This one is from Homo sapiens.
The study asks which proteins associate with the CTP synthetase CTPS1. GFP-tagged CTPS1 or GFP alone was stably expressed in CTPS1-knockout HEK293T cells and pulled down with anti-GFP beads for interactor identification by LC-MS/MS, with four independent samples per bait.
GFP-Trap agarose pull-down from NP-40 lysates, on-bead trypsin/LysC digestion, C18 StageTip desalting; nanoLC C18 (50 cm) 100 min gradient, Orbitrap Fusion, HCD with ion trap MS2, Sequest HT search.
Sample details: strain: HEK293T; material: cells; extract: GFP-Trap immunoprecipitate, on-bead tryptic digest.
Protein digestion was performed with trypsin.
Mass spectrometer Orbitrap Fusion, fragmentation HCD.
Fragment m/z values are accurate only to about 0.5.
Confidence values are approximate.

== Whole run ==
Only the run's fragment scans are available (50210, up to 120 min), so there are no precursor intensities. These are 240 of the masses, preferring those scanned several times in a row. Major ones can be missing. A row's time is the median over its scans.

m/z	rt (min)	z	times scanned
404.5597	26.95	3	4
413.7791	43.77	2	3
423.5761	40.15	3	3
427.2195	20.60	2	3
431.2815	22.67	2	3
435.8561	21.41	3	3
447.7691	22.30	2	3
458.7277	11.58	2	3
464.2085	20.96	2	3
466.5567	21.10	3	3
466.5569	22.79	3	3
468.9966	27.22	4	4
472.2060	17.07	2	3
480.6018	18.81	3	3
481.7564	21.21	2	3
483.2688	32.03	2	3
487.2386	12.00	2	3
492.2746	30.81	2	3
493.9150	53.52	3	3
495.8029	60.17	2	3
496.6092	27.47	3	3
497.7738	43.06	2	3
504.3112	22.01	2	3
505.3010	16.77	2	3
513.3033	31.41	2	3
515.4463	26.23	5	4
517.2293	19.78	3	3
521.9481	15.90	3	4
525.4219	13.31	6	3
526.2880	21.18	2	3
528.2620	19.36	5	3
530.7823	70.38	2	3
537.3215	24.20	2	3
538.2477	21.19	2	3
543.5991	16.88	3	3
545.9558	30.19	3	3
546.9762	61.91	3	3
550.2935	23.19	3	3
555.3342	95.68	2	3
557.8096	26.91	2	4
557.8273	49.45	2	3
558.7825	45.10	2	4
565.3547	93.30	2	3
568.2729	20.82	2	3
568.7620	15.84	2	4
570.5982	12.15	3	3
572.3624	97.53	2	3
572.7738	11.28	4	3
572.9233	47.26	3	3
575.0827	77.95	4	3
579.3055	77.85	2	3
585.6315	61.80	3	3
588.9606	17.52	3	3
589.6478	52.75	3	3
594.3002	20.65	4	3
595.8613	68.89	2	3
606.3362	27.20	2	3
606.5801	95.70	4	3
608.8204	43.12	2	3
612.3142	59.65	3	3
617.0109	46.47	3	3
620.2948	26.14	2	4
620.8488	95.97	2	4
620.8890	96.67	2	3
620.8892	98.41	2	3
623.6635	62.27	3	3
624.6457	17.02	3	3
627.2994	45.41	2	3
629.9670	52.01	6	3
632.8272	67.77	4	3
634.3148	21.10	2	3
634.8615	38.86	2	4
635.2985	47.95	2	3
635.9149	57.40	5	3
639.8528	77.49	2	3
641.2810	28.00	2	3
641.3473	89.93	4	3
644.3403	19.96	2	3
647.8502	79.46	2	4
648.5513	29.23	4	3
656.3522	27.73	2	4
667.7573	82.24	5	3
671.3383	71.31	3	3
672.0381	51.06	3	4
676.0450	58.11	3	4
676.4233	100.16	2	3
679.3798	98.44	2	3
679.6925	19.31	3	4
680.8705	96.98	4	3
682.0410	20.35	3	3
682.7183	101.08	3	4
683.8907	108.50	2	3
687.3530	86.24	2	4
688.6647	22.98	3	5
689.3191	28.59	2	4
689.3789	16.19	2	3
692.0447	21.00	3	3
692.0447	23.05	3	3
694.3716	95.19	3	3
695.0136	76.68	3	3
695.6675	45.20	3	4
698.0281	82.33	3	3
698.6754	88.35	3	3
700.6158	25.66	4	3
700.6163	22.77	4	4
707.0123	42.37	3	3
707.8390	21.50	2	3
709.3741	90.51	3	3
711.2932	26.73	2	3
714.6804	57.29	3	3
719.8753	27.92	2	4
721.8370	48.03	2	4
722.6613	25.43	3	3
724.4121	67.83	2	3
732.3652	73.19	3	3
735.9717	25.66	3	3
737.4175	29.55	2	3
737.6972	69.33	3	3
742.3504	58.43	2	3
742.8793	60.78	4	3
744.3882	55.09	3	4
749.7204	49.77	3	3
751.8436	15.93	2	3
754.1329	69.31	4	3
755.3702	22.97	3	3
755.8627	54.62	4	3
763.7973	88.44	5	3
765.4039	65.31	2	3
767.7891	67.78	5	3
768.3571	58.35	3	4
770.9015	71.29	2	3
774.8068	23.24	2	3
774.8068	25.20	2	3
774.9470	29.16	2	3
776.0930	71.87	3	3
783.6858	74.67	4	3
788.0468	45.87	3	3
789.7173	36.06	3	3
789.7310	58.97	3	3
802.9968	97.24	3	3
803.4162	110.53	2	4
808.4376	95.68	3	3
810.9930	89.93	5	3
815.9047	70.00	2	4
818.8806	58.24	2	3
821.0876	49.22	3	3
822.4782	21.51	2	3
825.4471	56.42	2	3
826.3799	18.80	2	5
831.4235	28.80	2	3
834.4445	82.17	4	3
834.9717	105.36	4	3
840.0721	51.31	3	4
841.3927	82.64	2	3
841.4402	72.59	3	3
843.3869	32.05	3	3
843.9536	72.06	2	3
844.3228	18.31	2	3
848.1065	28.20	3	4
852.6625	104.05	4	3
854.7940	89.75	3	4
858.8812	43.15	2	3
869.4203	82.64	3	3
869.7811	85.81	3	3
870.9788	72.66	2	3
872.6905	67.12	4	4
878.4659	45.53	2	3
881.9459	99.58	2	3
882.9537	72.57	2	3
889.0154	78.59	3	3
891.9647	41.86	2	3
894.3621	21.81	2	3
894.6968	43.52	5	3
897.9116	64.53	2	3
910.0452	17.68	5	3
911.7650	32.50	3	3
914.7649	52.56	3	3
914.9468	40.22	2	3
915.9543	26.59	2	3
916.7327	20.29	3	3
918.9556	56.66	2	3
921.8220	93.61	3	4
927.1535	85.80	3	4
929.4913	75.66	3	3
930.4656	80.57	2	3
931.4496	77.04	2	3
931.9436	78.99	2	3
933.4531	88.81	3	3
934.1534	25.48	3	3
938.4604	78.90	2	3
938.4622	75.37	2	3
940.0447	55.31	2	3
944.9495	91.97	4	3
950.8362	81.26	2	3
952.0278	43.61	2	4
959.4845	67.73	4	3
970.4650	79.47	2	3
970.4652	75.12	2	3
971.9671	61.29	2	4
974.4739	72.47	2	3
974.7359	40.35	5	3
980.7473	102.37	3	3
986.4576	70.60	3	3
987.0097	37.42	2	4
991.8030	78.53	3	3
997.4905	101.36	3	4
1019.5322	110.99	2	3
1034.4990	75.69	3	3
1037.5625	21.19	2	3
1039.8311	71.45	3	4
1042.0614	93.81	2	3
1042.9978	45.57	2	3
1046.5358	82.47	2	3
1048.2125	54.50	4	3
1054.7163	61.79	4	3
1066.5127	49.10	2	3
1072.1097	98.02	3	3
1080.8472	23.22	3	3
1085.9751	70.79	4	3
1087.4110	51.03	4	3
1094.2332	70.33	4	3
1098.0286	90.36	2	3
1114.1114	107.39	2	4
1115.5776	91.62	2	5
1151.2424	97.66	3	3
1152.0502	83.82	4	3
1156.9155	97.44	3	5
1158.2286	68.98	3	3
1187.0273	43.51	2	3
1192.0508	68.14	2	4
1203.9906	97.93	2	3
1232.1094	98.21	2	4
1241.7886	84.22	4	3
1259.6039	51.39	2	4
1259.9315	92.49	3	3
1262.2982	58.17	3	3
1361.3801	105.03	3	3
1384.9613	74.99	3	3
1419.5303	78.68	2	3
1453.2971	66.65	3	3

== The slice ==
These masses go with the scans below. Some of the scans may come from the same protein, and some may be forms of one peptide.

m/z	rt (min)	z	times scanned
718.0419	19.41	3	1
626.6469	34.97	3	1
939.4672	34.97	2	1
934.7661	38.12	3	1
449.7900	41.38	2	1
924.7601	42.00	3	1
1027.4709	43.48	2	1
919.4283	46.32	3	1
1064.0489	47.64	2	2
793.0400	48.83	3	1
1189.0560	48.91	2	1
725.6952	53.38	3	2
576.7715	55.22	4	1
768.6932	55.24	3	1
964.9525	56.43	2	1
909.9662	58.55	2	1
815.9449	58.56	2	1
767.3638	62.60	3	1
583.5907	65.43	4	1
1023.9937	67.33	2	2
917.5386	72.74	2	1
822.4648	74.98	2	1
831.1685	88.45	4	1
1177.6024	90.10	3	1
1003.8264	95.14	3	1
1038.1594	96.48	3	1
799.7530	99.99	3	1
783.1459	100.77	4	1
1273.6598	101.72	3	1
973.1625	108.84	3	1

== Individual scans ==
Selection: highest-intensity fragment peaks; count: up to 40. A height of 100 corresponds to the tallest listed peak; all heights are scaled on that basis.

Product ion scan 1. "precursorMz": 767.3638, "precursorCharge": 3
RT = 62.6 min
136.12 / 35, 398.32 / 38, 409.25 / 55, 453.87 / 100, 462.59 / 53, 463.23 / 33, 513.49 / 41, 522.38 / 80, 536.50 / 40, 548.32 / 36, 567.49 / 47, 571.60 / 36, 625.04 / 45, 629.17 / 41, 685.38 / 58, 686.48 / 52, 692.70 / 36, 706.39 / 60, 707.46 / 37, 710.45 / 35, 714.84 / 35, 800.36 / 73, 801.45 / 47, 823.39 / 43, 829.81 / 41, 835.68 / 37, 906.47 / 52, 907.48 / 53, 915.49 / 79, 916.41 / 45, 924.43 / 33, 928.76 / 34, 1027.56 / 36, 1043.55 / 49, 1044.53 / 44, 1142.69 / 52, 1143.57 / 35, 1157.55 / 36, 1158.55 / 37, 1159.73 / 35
Peptide candidates: {"DDSHRVITFANQDDYISFR as its M+1 isotope": "99%"}
Protein: U3 small nucleolar ribonucleoprotein protein IMP4 (IMP4, Q96G21)
What each peak is: y4 522.38, y7 915.49, y6 800.36, y5 685.38, y3 409.25, b12^3+ or b8^2+ 462.59, b8-18 906.47, b10 1142.69, y8 1043.55, y6 13C 801.45, y7 13C 916.41, b7 823.39, b11^2+ 629.17, b9^2+ 536.50, y9 1157.55, b10 13C 1143.57, imm Y 136.12, b6 710.45, b8 924.43

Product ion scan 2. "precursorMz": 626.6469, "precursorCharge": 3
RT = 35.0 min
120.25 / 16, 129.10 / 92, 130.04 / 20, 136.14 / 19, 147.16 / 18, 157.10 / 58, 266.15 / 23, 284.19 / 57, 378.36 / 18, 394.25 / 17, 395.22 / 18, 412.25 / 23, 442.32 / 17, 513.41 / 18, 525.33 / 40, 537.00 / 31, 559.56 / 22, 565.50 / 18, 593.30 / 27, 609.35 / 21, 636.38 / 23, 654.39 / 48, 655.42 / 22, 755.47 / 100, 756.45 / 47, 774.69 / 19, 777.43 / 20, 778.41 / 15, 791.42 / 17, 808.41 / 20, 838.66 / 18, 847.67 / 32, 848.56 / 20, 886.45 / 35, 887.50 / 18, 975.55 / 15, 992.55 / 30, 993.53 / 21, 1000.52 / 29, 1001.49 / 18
Peptide candidates: {"AIKEMGFTNMTEIQHK": "99%"}
Protein: ATP-dependent RNA helicase DDX18 (DDX18, Q9NVP1)
What each peak is: y6 755.47, y1-18 129.10, a2 or b3^2+ 157.10, y2 284.19, y5 654.39, y6 13C 756.45, y4 525.33, y7 886.45, y14^2+ 847.67, b9 992.55, y8 1000.52, y2-18 266.15, y5-18 636.38, y3 412.25, y5 13C 655.42, b9 13C 993.53, b7 777.43, y7 13C 887.50, y14-18^2+ 838.66, y14^3+ 565.50, y6^2+ 378.36, y8 13C 1001.49, y1 147.16, y3-17 395.22, b4 442.32, y3-18 394.25, imm F 120.25

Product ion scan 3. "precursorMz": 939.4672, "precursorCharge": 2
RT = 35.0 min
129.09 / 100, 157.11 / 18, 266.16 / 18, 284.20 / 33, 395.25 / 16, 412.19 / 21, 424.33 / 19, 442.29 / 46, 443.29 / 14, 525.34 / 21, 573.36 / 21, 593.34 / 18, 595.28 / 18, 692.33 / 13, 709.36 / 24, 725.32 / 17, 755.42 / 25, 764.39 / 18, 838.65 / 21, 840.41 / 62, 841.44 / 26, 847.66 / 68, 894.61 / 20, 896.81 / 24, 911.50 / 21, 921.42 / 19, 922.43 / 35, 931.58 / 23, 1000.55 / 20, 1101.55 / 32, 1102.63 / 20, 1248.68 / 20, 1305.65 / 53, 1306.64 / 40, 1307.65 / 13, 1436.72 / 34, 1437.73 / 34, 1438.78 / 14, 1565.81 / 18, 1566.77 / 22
The same neutral mass as scan 2, in a different charge state and at about the same time. Recurring here: scan 2's b4, y2, y3, y4, y6, y8 and y14^2+.
Peptide candidates: {"AIKEMGFTNMTEIQHK": "99%"}
Protein: ATP-dependent RNA helicase DDX18 (DDX18, Q9NVP1)
What each peak is: y1-18 129.09, y14^2+ 847.66, y11 1305.65, b4 442.29, y11 13C 1306.64, y12 13C 1437.73, y12 1436.72, y2 284.20, y9 1101.55, y6 755.42, a14 1566.77, y14-18^2+ 838.65, y4 525.34, b5 573.36, y3 412.19, y10 1248.68, y9 13C 1102.63, y8 1000.55, b4-18 424.33, y13 1565.81, y2-18 266.16, a2 157.11, y3-17 395.25, b4 13C 443.29

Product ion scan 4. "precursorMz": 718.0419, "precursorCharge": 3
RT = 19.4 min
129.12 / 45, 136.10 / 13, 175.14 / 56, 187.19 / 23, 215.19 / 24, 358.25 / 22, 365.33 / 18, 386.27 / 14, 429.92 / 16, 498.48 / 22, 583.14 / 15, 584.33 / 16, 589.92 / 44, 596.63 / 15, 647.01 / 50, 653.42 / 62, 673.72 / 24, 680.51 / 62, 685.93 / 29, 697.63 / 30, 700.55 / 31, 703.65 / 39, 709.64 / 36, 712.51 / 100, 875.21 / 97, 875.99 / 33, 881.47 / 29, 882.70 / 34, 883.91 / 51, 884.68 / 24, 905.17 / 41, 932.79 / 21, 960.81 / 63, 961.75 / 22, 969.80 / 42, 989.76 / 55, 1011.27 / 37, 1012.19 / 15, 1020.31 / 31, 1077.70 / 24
Peptide candidates: {"ITGNPVVTNRIEEGERPDR": "99%"}
Protein: Helicase MOV-10 (MOV10, Q9HCE1)
What each peak is: y18^3+ 680.51, y1 175.14, b18^2+ 989.76, y15^2+ or b16^2+ 883.91, y17^3+ 647.01, y15^3+ 589.92, y17^2+ 969.80, y18^2+ 1020.31, y11^2+ 685.93, b2 215.19, a2 187.19, a4 358.25, y6^2+ 365.33, y7^2+ 429.92, b11^2+ 583.14, b4 386.27

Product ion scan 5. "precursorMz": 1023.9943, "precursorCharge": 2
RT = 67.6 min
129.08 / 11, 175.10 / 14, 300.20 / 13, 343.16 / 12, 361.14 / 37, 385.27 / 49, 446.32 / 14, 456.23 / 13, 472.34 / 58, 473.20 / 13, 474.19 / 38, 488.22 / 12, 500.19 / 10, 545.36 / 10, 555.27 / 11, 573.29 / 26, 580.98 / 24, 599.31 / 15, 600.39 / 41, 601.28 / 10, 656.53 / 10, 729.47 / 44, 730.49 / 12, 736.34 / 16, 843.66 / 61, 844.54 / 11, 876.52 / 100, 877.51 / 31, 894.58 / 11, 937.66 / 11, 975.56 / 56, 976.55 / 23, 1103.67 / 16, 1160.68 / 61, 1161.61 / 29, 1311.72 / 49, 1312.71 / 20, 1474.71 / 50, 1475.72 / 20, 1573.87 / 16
Peptide candidates: {"SSGEIVYC[Trioxidation]GQVFEKSPLR": "90%"}
Protein: Large ribosomal subunit protein eL20 (RPL18A, Q02543)
What each peak is: y7 876.52, y10 1160.68, y4 472.34, y8 975.56, y12 1474.71, y11 1311.72, y3 385.27, y6 729.47, y5 600.39, b5 474.19, b4 361.14, y7 13C 877.51, y10 13C 1161.61, b6 573.29, y10^2+ 580.98, y8 13C 976.55, y11 13C 1312.71, y12 13C 1475.72, y13 1573.87, y9 1103.67, b7 736.34, a5 446.32, b2 or y1 175.10, b5-18 456.23, y4 13C 473.20, b4-18 343.16, y6 13C 730.49, b6-18 555.27, y5 13C 601.28, a6 545.36, y11^2+ 656.53

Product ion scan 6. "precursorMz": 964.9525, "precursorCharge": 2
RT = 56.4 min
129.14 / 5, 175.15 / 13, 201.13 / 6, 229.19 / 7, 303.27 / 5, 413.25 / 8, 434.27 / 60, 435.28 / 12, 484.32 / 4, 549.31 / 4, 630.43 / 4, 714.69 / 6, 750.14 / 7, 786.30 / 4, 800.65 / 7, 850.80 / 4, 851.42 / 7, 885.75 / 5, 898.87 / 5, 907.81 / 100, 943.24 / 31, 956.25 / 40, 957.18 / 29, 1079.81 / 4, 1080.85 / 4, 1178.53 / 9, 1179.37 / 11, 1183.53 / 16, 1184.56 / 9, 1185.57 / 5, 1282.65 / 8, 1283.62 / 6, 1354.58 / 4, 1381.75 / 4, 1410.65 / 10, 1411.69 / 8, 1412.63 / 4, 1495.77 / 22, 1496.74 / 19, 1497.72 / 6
Peptide candidates: {"DLTTAGAVTQCYRDMGAR": "99%"}
Protein: Large ribosomal subunit protein eL20 (RPL18A, Q02543)
What each peak is: y17^2+ 907.81, y4 434.27, parent-18^2+ 956.25, b14 1495.77, b14 13C 1496.74, y10-17 1183.53, y1 175.15, y4 13C 435.28, y13-17 1410.65, y10-17 13C 1184.56, y11-17 1282.65, b4-18 413.25, y13-17 13C 1411.69, y15^2+ 800.65, y7-17 851.42, y14^2+ 750.14, y13^2+ 714.69, a2 201.13, y11-17 13C 1283.62, y3 303.27, y5 549.31, b7 630.43, b5-18 484.32

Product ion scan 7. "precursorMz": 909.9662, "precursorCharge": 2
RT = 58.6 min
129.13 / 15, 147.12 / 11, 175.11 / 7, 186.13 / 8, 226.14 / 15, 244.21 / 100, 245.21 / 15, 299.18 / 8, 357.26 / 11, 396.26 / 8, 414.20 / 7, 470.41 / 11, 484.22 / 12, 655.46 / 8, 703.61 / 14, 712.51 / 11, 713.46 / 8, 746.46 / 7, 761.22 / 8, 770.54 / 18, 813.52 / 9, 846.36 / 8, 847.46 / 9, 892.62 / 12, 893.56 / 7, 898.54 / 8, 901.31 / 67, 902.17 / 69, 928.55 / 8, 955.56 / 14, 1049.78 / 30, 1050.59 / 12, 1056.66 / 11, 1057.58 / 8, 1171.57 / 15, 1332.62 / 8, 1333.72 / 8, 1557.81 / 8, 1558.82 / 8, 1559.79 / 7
Peptide candidates: {"QGLDSFDTGKGAGDLLPK": "99%"}
Protein: Elongin-A (ELOA, Q14241)
What each peak is: y2 244.21, parent-18^2+ 901.31, y8 770.54, y2-18 226.14, y12 1171.57, y1-18 129.13, y10 955.56, y14^2+ 703.61, b5-17 484.22, y3 357.26, y4 470.41, y1 147.12, y11 1056.66, b8-17 847.46, y11 13C 1057.58, y7 713.46, b14-17 13C 1333.72, b14-17 1332.62, b4-18 396.26, b16-17 1558.82, b2 186.13, b8-18 846.36, b3 299.18, y9 898.54, y15^2+ 761.22, b16-18 1557.81, b7-17 746.46, b4 414.20, b16-17 13C 1559.79

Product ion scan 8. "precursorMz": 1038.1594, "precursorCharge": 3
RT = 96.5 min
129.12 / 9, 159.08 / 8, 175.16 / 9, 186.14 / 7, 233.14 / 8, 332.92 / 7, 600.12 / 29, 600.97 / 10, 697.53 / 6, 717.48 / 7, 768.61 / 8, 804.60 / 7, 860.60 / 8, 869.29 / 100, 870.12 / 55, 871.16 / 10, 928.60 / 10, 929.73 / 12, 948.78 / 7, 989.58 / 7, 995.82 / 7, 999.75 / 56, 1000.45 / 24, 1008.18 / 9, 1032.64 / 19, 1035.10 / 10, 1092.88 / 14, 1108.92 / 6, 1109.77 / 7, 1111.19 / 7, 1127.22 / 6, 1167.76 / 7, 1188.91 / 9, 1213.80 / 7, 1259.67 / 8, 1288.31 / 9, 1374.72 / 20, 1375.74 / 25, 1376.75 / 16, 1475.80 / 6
Peptide candidates: {"DVRDTVLEPYADPYYDYEIERFWR as its M+2 isotope": "90%"}
Protein: Zinc finger CCCH domain-containing protein 18 (ZC3H18, Q86VM9)
What each peak is: y12^2+ 869.29, y8^2+ 600.12, b22^2+ 1375.74, b12 1374.72, b8 928.60, y1 175.16, b11 1259.67, imm W 159.08, y4^2+ 332.92, b3^2+ 186.14

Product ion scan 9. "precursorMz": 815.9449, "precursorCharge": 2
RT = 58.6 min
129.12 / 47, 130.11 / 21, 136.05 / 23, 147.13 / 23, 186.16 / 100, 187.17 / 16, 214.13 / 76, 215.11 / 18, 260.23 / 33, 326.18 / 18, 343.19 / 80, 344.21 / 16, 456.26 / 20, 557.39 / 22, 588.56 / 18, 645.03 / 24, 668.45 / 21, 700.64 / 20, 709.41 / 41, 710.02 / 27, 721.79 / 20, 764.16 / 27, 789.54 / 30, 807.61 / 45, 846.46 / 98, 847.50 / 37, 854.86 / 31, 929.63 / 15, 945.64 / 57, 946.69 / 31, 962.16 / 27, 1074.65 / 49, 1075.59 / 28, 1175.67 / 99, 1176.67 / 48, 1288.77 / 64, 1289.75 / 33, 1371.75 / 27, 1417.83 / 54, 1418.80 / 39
Peptide candidates: {"NVELTEVGPRFELK": "99%"}
Protein: U3 small nucleolar ribonucleoprotein protein IMP4 (IMP4, Q96G21)
What each peak is: a2 186.16, y10 1175.67, y7 846.46, b3 343.19, b2 214.13, y11 1288.77, y8 945.64, y12 1417.83, y9 1074.65, y10 13C 1176.67, y1-18 129.12, y12^2+ 709.41, y12 13C 1418.80, y7 13C 847.50, y2 260.23, y11 13C 1289.75, y8 13C 946.69, y6 789.54, y9 13C 1075.59, b12 1371.75, y11^2+ 645.03, y1 147.13, b5 557.39, b6-18 668.45, y12-18^2+ 700.64, b4 456.26, y10^2+ 588.56, b3-17 326.18

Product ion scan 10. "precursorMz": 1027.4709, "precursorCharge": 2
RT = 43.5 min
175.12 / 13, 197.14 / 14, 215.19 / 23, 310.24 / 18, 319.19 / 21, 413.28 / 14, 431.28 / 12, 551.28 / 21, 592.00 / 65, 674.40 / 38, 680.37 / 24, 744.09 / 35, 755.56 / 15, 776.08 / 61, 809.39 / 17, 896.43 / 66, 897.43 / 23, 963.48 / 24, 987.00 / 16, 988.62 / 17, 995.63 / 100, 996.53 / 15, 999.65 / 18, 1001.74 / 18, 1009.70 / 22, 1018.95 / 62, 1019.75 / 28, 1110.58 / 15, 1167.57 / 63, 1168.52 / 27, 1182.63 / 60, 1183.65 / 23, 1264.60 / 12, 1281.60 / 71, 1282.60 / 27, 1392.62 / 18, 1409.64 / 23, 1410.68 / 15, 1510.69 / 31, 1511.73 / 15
Peptide candidates: {"LTLSETQNGDVSEETMGSR": "99%"}
Protein: ATP-dependent RNA helicase DDX18 (DDX18, Q9NVP1)
What each peak is: y9 995.63, y12 1281.60, y8 896.43, y11 1167.57, parent-18^2+ 1018.95, y14 1510.69, y11 13C 1168.52, y12 13C 1282.60, y6 680.37, y13 1409.64, b2 215.19, y8 13C 897.43, y3 319.19, y5 551.28, b3-18 310.24, y13-17 1392.62, y7 809.39, y9 13C 996.53, y13 13C 1410.68, y10 1110.58, y14 13C 1511.73, b2-18 197.14, y1 175.12, y12-17 1264.60

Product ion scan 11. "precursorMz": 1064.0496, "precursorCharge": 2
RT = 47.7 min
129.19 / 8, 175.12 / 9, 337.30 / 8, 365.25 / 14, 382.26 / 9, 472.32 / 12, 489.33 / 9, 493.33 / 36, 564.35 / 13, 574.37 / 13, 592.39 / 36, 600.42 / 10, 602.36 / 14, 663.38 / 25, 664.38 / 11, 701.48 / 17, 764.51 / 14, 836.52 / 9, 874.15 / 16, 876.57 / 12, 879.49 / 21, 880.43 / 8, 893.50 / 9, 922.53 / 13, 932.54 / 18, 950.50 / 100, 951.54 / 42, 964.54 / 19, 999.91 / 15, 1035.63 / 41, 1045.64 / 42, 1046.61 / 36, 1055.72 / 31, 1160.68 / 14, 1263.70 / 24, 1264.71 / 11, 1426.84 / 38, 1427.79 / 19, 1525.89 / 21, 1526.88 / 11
Against scan 5, the neutral mass is about 80.11 Da heavier. The peaks in common include that scan's y4, y5, y7 and y10.
Peptide candidates: {"KSSGEIVYCGQVFEKSPLR": "99%"}
Protein: Large ribosomal subunit protein eL20 (RPL18A, Q02543)
What each peak is: b9-17 950.50, b9-17 13C 951.54, y12 1426.84, y11 1263.70, y13 1525.89, y12 13C 1427.79, b7 701.48, b14^2+ 764.51, y10 1160.68, b6 602.36, a6 574.37, y7 876.57, y4 472.32, y13 13C 1526.88, y11 13C 1264.71, y5 600.42, a8 836.52, b5 489.33, y1 175.12

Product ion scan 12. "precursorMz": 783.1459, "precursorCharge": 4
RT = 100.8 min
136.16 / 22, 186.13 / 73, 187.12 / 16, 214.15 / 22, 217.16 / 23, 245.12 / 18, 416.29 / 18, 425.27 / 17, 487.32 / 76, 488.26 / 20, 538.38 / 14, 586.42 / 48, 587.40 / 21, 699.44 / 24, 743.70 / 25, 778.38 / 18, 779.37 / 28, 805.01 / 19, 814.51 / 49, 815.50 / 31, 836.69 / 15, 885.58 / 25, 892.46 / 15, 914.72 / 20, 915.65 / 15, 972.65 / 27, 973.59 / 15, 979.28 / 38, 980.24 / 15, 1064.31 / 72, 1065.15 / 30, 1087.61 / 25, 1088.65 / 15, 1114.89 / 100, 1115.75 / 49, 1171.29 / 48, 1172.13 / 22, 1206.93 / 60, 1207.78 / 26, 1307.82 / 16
Peptide candidates: {"NVEDFLALTGIESADKLLYTDRYPEEK": "90%"}
Protein: Transcription termination factor 1 (TTF1, Q15361)
What each peak is: y19^2+ 1114.89, a2 186.13, y18^2+ 1064.31, y21^2+ 1206.93, y20^2+ 1171.29, y16^2+ 979.28, y19^3+ 743.70, b8-17 or y23-18^3+ 885.58, imm Y 136.16, b2 214.15, y15^2+ 914.72, y21^3+ 805.01

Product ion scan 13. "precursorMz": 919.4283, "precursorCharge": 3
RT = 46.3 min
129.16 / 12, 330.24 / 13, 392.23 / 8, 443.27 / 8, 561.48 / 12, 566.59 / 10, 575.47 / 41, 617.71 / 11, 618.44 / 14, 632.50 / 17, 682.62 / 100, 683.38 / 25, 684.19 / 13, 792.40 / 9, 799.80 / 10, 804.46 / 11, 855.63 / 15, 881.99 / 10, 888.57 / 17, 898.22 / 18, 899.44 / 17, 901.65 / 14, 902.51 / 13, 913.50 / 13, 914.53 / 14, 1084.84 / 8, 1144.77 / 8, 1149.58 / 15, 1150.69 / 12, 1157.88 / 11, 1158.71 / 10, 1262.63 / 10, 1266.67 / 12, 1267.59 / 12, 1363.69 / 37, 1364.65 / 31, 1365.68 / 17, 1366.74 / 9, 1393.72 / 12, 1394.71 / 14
Peptide candidates: {"SNQLFNGHGGHIMPPTQSQFGEMGGK": "90%"}
Protein: Eukaryotic translation initiation factor 4 gamma 2 (EIF4G2, P78344)
What each peak is: y13^2+ 682.62, b11^2+ 575.47, y13 1363.69, y13 13C 1364.65, b11 1149.58, y17^2+ 901.65, b3 330.24, parent-18^3+ 913.50, b13 1393.72, y1-18 129.16, b11 13C 1150.69, y12 1266.67, y22^2+ 1157.88, y15^2+ 804.46, b12 1262.63, y4 392.23, b4 443.27

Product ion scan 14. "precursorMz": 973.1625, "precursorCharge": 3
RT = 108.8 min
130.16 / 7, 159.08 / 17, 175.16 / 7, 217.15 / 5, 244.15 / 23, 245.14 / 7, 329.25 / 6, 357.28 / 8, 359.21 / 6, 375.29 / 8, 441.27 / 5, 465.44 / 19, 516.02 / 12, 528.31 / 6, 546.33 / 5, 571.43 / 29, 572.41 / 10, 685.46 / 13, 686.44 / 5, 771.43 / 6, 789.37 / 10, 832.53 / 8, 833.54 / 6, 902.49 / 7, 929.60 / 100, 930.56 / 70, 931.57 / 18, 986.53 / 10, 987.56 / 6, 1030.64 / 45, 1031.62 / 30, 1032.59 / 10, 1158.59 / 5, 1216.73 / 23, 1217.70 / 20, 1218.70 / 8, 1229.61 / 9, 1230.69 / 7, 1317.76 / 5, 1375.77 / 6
Peptide candidates: {"SGVISDTELQQALSNGTWTPFNPVTVR": "99%"}
Protein: Programmed cell death protein 6 (PDCD6, O75340)
What each peak is: y8 929.60, y8 13C 930.56, y9 1030.64, y9 13C 1031.62, y5 571.43, b3 244.15, y10 1216.73, y10 13C 1217.70, y8^2+ 465.44, imm W 159.08, y6 685.46, y9^2+ or b10^2+ 516.02, y5 13C 572.41, b8 789.37, b12 1229.61, y3 375.29, y7 832.53, y1 175.16, b12 13C 1230.69, b9 902.49, b8-18 771.43, a4 329.25, y6 13C 686.44, b11 1158.59, y11 1317.76

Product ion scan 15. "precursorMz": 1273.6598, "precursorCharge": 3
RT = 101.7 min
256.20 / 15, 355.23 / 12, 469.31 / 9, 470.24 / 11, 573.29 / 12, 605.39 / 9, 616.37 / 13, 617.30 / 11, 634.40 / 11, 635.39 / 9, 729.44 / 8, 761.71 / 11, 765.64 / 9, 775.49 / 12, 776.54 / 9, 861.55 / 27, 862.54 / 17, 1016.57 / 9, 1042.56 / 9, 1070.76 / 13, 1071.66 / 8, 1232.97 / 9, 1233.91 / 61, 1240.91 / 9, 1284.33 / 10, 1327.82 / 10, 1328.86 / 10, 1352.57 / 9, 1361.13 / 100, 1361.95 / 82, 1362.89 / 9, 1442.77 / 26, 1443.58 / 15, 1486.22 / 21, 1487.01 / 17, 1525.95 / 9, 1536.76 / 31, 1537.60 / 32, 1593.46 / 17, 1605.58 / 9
Peptide candidates: {"TATVNFITSYPGSSYIFVQ[Deamidated]ESPTPQIKPEYLALR": "75%"}
Protein: Polynucleotide 5'-hydroxyl-kinase NOL9 (NOL9, Q5SY16), if the peptide is right
What each peak is: y24^2+ 1361.13, y27^2+ 1536.76, y7 861.55, y25^2+ 1442.77, y26^2+ 1486.22, y7 13C 862.54, b3-18 256.20, b4-18 355.23, b5-17 470.24, b6 634.40, y11 1327.82, y22^2+ 1284.33, y11 13C 1328.86, y21^2+ 1240.91, y13 1525.95, b5-18 469.31, b7-18 729.44

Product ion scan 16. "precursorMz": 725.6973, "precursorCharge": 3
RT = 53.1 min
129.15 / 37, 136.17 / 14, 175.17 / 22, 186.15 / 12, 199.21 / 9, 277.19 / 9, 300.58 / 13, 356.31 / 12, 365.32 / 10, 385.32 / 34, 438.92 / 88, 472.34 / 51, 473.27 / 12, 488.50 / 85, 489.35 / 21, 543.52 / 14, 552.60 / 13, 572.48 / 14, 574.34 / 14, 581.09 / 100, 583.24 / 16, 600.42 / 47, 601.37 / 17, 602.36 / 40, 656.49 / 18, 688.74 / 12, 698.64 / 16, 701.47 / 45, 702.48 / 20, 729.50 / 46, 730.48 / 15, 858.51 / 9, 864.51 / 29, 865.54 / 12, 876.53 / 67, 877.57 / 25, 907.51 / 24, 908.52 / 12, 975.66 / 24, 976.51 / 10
Compared with scan 11, the neutral mass is about 47.99 Da heavier. Recurring here: scan 11's b6, b7, y1, y4, y5 and y7.
Peptide candidates: {"KSSGEIVYC[Trioxidation]GQVFEKSPLR": "90%"}
Protein: Large ribosomal subunit protein eL20 (RPL18A, Q02543)
What each peak is: y10^2+ 581.09, y7^2+ 438.92, y8^2+ 488.50, y7 876.53, y4 472.34, y5 600.42, y6 729.50, b7 701.47, b6 602.36, y3 385.32, b8 864.51, y7 13C 877.57, y8 975.66, y1 175.17, b7 13C 702.48, y11^2+ 656.49, y5 13C 601.37, y6 13C 730.48, y9-18^2+ 543.52, imm Y 136.17, a6 574.34, y9^2+ 552.60, b8 13C 865.54, y4 13C 473.27, y8 13C 976.51, y6^2+ 365.32, y7-18 858.51, b2-17 199.21

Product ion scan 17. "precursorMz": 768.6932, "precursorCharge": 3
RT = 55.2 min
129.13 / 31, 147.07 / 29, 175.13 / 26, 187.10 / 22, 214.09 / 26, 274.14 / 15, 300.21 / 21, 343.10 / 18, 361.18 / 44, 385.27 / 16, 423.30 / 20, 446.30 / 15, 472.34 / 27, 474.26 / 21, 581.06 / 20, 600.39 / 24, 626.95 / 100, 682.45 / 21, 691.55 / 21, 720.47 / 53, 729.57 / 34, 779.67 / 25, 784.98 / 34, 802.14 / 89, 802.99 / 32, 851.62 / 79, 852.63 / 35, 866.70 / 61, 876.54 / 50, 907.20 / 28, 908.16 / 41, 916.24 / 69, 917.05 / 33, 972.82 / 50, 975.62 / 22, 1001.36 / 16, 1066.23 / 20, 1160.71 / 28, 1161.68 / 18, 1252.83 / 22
Relative to scan 11, the neutral mass is about 176.97 Da heavier. Recurring here: that scan's y4, y5, y7 and y10.
Peptide candidates: {"SSGEIVYC[Glutathione]GQVFEKSPLR": "90%"}
Protein: Large ribosomal subunit protein eL20 (RPL18A, Q02543)
What each peak is: y13^2+ 916.24, y12^2+ 866.70, y14^2+ 972.82, y7 876.54, b4 361.18, b14-18^2+ 908.16, y11^2+ 784.98, y6 729.57, a2 147.07, y13-18^2+ 907.20, y10 1160.71, y4 472.34, b3-18 214.09, y1 or b2 175.13, y5 600.39, y8 975.62, b5 474.26, y10^2+ 581.06, y10 13C 1161.68, b4-18 343.10, y3 385.27, a5 446.30

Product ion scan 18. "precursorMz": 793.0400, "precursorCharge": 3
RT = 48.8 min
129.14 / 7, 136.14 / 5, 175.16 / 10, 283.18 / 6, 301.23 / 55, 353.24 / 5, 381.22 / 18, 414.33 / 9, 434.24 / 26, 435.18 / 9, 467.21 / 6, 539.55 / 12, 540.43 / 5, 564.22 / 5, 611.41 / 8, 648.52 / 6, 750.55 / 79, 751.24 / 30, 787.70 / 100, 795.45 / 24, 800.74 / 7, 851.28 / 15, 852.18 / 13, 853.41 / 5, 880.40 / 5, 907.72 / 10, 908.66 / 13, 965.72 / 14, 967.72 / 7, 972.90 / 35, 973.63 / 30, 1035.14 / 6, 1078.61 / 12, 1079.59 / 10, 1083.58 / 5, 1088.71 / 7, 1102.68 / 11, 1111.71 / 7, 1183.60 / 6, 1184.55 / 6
Relative to scan 6, the neutral mass is about 448.21 Da heavier. Recurring here: that scan's y1, y4, y15^2+ and y17^2+. Shifted by that mass: that scan's b7 to 1078.61 (b10 here).
Peptide candidates: {"EYRDLTTAGAVTQCYRDMGAR": "90%"}
Protein: Large ribosomal subunit protein eL20 (RPL18A, Q02543)
What each peak is: b17^2+ 972.90, y4 434.24, y16^2+ or y7-17 851.28, b10^2+ 539.55, b10 1078.61, y17^2+ 907.72, y1 175.16, y4 13C 435.18, y15^2+ 800.74, y10-17 1183.60, y6^2+ 353.24, imm Y 136.14, b4 564.22

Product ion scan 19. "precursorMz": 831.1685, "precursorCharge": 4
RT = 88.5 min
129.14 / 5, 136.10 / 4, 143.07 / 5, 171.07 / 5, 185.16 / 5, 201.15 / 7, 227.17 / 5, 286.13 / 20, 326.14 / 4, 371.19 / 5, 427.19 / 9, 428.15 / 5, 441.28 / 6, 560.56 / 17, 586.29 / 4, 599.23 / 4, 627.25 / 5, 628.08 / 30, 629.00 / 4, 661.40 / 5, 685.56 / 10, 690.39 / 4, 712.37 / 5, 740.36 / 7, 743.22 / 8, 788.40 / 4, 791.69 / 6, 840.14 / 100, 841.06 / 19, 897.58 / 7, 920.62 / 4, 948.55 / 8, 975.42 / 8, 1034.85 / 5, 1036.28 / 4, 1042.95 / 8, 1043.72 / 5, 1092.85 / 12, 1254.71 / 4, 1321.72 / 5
Peptide candidates: {"GLDIPEVDWIVQYDPPDDPKEYIHRVGR": "90%"}
Protein: ATP-dependent RNA helicase DDX18 (DDX18, Q9NVP1)
What each peak is: y14^2+ 840.14, y10^2+ 628.08, b3 286.13, y14^3+ 560.56, y18^2+ 1092.85, y11^2+ 685.56, y24^3+ 975.42, y17^2+ 1042.95, y15^2+ 897.58, y13^2+ 791.69, a2 143.07, b2 171.07, a4 371.19, y10 1254.71, imm Y 136.10

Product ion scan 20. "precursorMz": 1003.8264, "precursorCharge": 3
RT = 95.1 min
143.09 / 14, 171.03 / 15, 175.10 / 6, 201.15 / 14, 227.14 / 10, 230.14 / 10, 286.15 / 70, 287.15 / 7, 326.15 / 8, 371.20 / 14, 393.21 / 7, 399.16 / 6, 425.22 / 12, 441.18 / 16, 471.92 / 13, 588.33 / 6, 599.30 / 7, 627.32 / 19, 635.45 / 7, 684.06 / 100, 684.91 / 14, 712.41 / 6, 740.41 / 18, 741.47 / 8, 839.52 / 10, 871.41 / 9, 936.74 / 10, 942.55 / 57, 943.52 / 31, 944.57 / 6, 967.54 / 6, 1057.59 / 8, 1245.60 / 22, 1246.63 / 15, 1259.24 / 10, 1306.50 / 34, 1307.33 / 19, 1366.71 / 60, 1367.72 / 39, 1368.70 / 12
Compared with scan 19, this peptide measures about 312.19 Da lighter. Shared peaks include scan 19's b2 and b3. Shifted by that mass, divided by the ion's charge: that scan's y10 to 942.55 (y7 here), y10^2+ to 471.92 (y7^2+ here), y13^2+ to 635.45 (y10^2+ here), y18^2+ to 936.74 (y15^2+ here).
Peptide candidates: {"GLDIPEVDWIVQYDPPDDPKEYIHR": "99%"}
Protein: ATP-dependent RNA helicase DDX18 (DDX18, Q9NVP1)
What each peak is: b3 286.15, y11 1366.71, y7 942.55, y11 13C 1367.72, y21^2+ 1306.50, y7 13C 943.52, b2 171.03, a4 371.20, a2 143.09, y7^2+ 471.92, y3 425.22, y15^2+ 936.74, b8 839.52, b15^2+ or y21^3+ 871.41, y8 1057.59, y10^2+ 635.45, y1 175.10, y4 588.33, b4 399.16

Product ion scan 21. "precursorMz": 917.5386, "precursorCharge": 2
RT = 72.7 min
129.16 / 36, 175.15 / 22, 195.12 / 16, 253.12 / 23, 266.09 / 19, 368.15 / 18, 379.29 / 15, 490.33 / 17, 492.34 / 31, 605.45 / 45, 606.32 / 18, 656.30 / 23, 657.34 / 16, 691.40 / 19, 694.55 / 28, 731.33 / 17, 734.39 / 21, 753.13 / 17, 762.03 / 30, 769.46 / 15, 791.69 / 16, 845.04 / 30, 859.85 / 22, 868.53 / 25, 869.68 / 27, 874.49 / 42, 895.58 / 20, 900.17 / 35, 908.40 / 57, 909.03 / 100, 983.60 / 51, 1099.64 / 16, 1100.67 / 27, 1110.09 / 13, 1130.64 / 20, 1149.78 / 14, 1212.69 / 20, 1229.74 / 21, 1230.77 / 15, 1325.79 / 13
Peptide candidates: {"GHALLILRPEELGFLR": "99%"}
Protein: ATP-dependent RNA helicase DDX18 (DDX18, Q9NVP1)
What each peak is: parent-18^2+ 909.03, y5 or b6 605.45, b8 874.49, y4 or b5 492.34, b10 1100.67, y1 175.15, y6 734.39, y10 or b11 1229.74, b11-17 or y10-17 1212.69, b3 266.09, y9-17 1099.64, b2 195.12, b4 379.29, b12-17 or y11-17 1325.79

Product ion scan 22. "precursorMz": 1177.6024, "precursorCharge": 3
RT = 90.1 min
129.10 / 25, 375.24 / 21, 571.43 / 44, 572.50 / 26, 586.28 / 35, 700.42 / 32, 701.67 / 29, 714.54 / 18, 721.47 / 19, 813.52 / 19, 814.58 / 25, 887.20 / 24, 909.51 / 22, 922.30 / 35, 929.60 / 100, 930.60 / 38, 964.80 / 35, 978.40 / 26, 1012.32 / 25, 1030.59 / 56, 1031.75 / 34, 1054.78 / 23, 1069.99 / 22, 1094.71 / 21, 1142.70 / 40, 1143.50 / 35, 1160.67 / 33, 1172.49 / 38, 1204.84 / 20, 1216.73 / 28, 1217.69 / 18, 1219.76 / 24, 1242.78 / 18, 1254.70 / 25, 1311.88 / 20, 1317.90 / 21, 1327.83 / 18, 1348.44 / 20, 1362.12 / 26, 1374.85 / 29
Against scan 14, the neutral mass is about 613.32 Da heavier. Shared peaks include that scan's y3, y5, y8, y9, y10 and y11.
Peptide candidates: {"VDKDRSGVISDTELQQALSNGTWTPFNPVTVR": "90%"}
Protein: Programmed cell death protein 6 (PDCD6, O75340)
What each peak is: y8 929.60, y9 1030.59, y5 571.43, y8 13C 930.60, b17^2+ 922.30, y9 13C 1031.75, y12 1374.85, y10 1216.73, b18^2+ 978.40, y7-18 814.58, y11 1317.90, y3 375.24, y10 13C 1217.69

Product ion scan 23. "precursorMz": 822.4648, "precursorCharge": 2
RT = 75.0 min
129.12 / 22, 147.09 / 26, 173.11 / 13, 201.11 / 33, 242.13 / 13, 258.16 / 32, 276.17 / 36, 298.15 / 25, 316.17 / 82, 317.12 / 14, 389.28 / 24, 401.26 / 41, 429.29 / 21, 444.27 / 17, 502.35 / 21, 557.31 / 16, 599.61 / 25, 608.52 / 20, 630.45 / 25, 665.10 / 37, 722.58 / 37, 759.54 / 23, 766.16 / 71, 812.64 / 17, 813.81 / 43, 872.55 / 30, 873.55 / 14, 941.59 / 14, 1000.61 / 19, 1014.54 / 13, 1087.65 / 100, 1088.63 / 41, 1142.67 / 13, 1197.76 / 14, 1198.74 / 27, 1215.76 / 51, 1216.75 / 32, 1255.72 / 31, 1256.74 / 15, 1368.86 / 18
Peptide candidates: {"ISDIQSQLEKLIEK": "99%"}
Protein: ATP-dependent RNA helicase DDX18 (DDX18, Q9NVP1)
What each peak is: y9 1087.65, b3 316.17, y13^2+ 766.16, y10 1215.76, parent-18^2+ 813.81, a4 401.26, y9 13C 1088.63, y12^2+ 722.58, y11^2+ 665.10, y2 276.17, b2 201.11, y10 13C 1216.75, y2-18 258.16, b11 1255.72, y7 872.55, y10-17 1198.74, y1 147.09, y10-18^2+ 599.61, y5 630.45, b3-18 298.15, y3 389.28, y6 759.54, y1-18 129.12, y4 502.35, b4 429.29, y10^2+ 608.52, y8 1000.61, b12 1368.86, b5 557.31, b11 13C 1256.74, y7 13C 873.55, y10-18 1197.76, b9 1014.54, b10 1142.67, a2 173.11

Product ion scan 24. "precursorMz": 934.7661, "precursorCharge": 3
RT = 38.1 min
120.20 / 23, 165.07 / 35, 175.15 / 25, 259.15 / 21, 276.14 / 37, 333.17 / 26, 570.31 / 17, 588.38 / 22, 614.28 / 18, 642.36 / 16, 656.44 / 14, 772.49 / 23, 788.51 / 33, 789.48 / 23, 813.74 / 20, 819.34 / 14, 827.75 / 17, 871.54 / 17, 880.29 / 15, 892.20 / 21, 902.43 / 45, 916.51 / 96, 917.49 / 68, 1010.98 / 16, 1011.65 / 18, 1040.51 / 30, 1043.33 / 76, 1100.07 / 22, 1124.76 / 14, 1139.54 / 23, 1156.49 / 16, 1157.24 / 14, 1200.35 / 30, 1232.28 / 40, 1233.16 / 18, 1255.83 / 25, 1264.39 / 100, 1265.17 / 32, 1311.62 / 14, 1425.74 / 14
Peptide candidates: {"FQGASNLTLSETQNGDVSEETM[Oxidation]GSRK": "90%"}
Protein: ATP-dependent RNA helicase DDX18 (DDX18, Q9NVP1)
What each peak is: y24^2+ 1264.39, b18-18^2+ 916.51, y19^2+ 1043.33, b2 276.14, y22^2+ 1200.35, y9 1040.51, b3 333.17, imm F 120.20, y10 1139.54, b6-17 588.38, b2-17 259.15, y16^2+ 892.20, y15^2+ 827.75, y10^2+ 570.31, y21^2+ 1156.49, y12 1311.62, y13 1425.74, b8 819.34

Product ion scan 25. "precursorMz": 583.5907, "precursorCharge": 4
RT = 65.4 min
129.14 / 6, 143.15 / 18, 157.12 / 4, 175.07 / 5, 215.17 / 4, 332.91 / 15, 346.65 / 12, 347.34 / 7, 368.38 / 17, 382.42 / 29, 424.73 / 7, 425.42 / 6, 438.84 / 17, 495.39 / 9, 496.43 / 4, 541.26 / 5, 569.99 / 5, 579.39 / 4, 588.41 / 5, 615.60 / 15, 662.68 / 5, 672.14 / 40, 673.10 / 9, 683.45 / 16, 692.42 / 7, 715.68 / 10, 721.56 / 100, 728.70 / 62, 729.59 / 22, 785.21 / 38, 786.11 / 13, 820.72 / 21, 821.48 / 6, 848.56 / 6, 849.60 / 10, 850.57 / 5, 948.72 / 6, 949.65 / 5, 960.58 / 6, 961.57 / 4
Peptide candidates: {"GLNGRGHALLILRPEELGFLR": "99%"}
Protein: ATP-dependent RNA helicase DDX18 (DDX18, Q9NVP1)
What each peak is: y19^3+ 721.56, y12^2+ 728.70, y11^2+ 672.14, y13^2+ 785.21, b8^2+ 382.42, y14^2+ 820.72, a2 or b3^2+ 143.15, b9^2+ 438.84, y18^3+ 683.45, y10^2+ 615.60, b7^2+ 346.65, b10^2+ 495.39, b7 692.42, y8 960.58, a9 848.56, y1 175.07, y5-17 588.41, y1-18 157.12, parent-18^4+ 579.39, y8 13C 961.57

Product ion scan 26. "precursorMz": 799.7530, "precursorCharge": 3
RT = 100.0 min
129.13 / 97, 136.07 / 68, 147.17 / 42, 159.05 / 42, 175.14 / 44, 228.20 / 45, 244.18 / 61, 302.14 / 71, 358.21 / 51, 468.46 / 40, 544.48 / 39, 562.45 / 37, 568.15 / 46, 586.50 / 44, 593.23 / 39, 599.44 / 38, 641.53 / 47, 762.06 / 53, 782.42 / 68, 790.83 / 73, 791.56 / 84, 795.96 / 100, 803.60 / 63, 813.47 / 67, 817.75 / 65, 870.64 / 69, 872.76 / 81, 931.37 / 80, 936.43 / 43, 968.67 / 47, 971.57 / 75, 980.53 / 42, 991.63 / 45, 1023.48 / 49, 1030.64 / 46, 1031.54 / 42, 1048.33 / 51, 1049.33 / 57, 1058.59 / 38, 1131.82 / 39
Peptide candidates: {"SSQSFVQLDLDFNLGFLKNPK": "99%"}
Protein: Helicase MOV-10 (MOV10, Q9HCE1)
What each peak is: y1-18 129.13, y16^2+ 931.37, y14^2+ 817.75, y7 803.60, y2 244.18, y18^2+ 1048.33, y3 358.21, y9 1030.64, b2 175.14, y1 147.17, b10-18^2+ 544.48, y5 599.44

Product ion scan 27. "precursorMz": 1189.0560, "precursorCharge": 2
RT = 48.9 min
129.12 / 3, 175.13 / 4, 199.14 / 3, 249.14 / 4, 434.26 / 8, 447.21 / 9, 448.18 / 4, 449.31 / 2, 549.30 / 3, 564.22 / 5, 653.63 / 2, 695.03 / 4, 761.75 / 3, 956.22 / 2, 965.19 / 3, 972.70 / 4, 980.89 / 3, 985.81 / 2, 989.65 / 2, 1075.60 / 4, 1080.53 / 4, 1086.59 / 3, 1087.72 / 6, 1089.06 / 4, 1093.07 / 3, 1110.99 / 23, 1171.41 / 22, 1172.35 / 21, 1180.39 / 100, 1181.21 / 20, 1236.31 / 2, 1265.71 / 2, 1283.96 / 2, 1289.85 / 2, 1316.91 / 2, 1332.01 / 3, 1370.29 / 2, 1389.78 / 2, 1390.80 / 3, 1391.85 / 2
Same neutral mass as scan 18, in a different charge state and at about the same time. Recurring here: that scan's b4, y1 and y4.
Peptide candidates: {"EYRDLTTAGAVTQCYRDMGAR": "90%"}
Protein: Large ribosomal subunit protein eL20 (RPL18A, Q02543)
What each peak is: parent-18^2+ 1180.39, y4 434.26, b4 564.22, y1 175.13, y18^2+ 965.19, y5 549.30, b13-17 1389.78, b9-18 989.65

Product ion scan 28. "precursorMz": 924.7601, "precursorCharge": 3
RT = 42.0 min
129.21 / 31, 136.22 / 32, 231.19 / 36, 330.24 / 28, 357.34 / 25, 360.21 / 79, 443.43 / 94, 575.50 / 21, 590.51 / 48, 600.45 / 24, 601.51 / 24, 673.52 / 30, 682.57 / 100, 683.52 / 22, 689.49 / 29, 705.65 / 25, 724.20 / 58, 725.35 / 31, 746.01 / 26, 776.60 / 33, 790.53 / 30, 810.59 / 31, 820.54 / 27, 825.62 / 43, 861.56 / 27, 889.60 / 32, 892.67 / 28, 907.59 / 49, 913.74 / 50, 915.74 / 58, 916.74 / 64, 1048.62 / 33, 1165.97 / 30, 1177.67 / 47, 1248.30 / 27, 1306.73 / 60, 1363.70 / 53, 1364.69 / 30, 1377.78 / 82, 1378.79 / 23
Relative to scan 13, the neutral mass is about 16.00 Da heavier. Shared peaks include scan 13's b3, b4, b11^2+, y13 and y13^2+. Moved by the same mass, divided by the ion's charge: that scan's y22^2+ to 1165.97.
Peptide candidates: {"SNQLFNGHGGHIM[Oxidation]PPTQSQFGEMGGK": "90%"}
Protein: Eukaryotic translation initiation factor 4 gamma 2 (EIF4G2, P78344)
What each peak is: y13^2+ 682.57, b4 443.43, y13 1363.70, b5 590.51, y1-18 129.21, y13 13C 1364.69, y13-18^2+ 673.52, y22^2+ 1165.97, b3 330.24, b13^2+ 705.65, b11^2+ 575.50

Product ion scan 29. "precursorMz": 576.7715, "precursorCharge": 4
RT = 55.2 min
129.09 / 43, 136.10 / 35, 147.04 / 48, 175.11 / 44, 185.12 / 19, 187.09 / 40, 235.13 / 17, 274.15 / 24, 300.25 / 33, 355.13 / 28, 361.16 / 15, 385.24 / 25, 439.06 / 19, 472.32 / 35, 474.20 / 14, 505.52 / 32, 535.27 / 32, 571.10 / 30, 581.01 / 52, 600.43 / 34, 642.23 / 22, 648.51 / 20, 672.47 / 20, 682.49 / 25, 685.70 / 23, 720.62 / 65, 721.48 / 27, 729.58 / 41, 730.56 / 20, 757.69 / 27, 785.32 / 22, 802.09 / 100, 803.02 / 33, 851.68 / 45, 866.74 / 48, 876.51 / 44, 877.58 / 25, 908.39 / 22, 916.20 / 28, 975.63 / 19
Same neutral mass as scan 17, in a different charge state and at about the same time. Recurring here: scan 17's y5, y6, y7, y8, y10^2+, y11^2+, y12^2+ and y13^2+.
Peptide candidates: {"SSGEIVYC[Glutathione]GQVFEKSPLR": "90%"}
Protein: Large ribosomal subunit protein eL20 (RPL18A, Q02543)
What each peak is: y10^2+ 581.01, a2 147.04, y12^2+ 866.74, y1 or b2 175.11, y7 876.51, y6 729.58, y4 472.32, imm Y 136.10, y5 600.43, y13^2+ 916.20, y7 13C 877.58, y3 385.24, y11^2+ 785.32, b14-17^2+ or b14-18^2+ 908.39, y6 13C 730.56, y7^2+ 439.06, y8 975.63, b4 361.16, b5 474.20

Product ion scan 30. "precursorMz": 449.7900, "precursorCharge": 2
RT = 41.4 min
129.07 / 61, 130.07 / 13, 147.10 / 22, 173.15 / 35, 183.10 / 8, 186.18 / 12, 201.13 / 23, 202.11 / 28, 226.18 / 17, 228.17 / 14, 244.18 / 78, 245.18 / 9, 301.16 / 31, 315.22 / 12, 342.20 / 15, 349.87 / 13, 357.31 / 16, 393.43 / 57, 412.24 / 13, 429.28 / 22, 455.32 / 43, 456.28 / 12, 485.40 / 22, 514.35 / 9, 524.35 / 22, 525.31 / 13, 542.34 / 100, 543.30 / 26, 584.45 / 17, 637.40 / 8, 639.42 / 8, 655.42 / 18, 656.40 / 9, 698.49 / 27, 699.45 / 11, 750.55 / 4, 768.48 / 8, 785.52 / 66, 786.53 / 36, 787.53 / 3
Peptide candidates: {"NKLVSLPK": "99%"}
Protein: Leucine-rich repeat-containing protein 1 (LRRC1, Q9BTT6)
What each peak is: b5 542.34, y2 244.18, y1-18 129.07, b4 455.32, y1 147.10, b5-18 524.35, b6 655.42, y2-18 or b2-17 226.18, y3 357.31, b4^2+ 228.17, b4 13C 456.28, a5 514.35, y6 656.40, y6-17 639.42, b6-18 637.40

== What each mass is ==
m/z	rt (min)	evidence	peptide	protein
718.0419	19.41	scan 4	ITGNPVVTNRIEEGERPDR	MOV10
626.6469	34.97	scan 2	AIKEMGFTNMTEIQHK	DDX18
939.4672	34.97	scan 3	AIKEMGFTNMTEIQHK	DDX18
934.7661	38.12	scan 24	FQGASNLTLSETQNGDVSEETM[Oxidation]GSRK	DDX18
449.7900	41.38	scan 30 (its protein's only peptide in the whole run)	NKLVSLPK	LRRC1 (rests on one peptide)
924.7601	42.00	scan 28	SNQLFNGHGGHIM[Oxidation]PPTQSQFGEMGGK	EIF4G2
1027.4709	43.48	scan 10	LTLSETQNGDVSEETMGSR	DDX18
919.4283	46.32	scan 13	SNQLFNGHGGHIMPPTQSQFGEMGGK	EIF4G2
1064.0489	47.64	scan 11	KSSGEIVYCGQVFEKSPLR	RPL18A
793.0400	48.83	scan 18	EYRDLTTAGAVTQCYRDMGAR	RPL18A
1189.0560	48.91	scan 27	EYRDLTTAGAVTQCYRDMGAR	RPL18A
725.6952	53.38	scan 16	KSSGEIVYC[Trioxidation]GQVFEKSPLR	RPL18A
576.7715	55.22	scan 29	SSGEIVYC[Glutathione]GQVFEKSPLR	RPL18A
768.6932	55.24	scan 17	SSGEIVYC[Glutathione]GQVFEKSPLR	RPL18A
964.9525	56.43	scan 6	DLTTAGAVTQCYRDMGAR	RPL18A
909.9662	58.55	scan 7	QGLDSFDTGKGAGDLLPK	ELOA
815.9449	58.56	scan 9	NVELTEVGPRFELK	IMP4
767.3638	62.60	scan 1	DDSHRVITFANQDDYISFR as its M+1 isotope	IMP4
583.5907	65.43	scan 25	GLNGRGHALLILRPEELGFLR	DDX18
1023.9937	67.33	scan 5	SSGEIVYC[Trioxidation]GQVFEKSPLR	RPL18A
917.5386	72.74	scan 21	GHALLILRPEELGFLR	DDX18
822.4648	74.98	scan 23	ISDIQSQLEKLIEK	DDX18
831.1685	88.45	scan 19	GLDIPEVDWIVQYDPPDDPKEYIHRVGR	DDX18
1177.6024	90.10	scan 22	VDKDRSGVISDTELQQALSNGTWTPFNPVTVR	PDCD6
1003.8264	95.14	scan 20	GLDIPEVDWIVQYDPPDDPKEYIHR	DDX18
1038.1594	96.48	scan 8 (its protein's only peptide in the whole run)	DVRDTVLEPYADPYYDYEIERFWR as its M+2 isotope	ZC3H18 (rests on one peptide)
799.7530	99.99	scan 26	SSQSFVQLDLDFNLGFLKNPK	MOV10
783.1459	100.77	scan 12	NVEDFLALTGIESADKLLYTDRYPEEK	TTF1
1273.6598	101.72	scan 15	TATVNFITSYPGSSYIFVQ[Deamidated]ESPTPQIKPEYLALR (uncertain)	NOL9, if the peptide is right
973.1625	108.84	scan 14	SGVISDTELQQALSNGTWTPFNPVTVR	PDCD6

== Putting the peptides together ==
- Scans 1 and 9: 2 peptides of U3 small nucleolar ribonucleoprotein protein IMP4 (IMP4, Q96G21). These scans cover residues 212-230 and 241-254 of its 291 residues.
- Scans 2, 3, 10, 19, 20, 21, 23, 24 and 25: 8 peptides of ATP-dependent RNA helicase DDX18 (DDX18, Q9NVP1). These scans cover residues 27-52, 193-208, 488-515, 519-539 and 558-571 of its 670 residues.
- Scans 4 and 26: 2 peptides of Helicase MOV-10 (MOV10, Q9HCE1). These scans cover residues 261-279 and 883-903 of its 1003 residues.
- Scans 5, 6, 11, 16, 17, 18, 27 and 29: 4 peptides of Large ribosomal subunit protein eL20 (RPL18A, Q02543). These scans cover residues 56-74 and 96-116 of its 176 residues.
- Scans 14 and 22: 2 peptides of Programmed cell death protein 6 (PDCD6, O75340). These scans cover residues 35-66 of its 191 residues.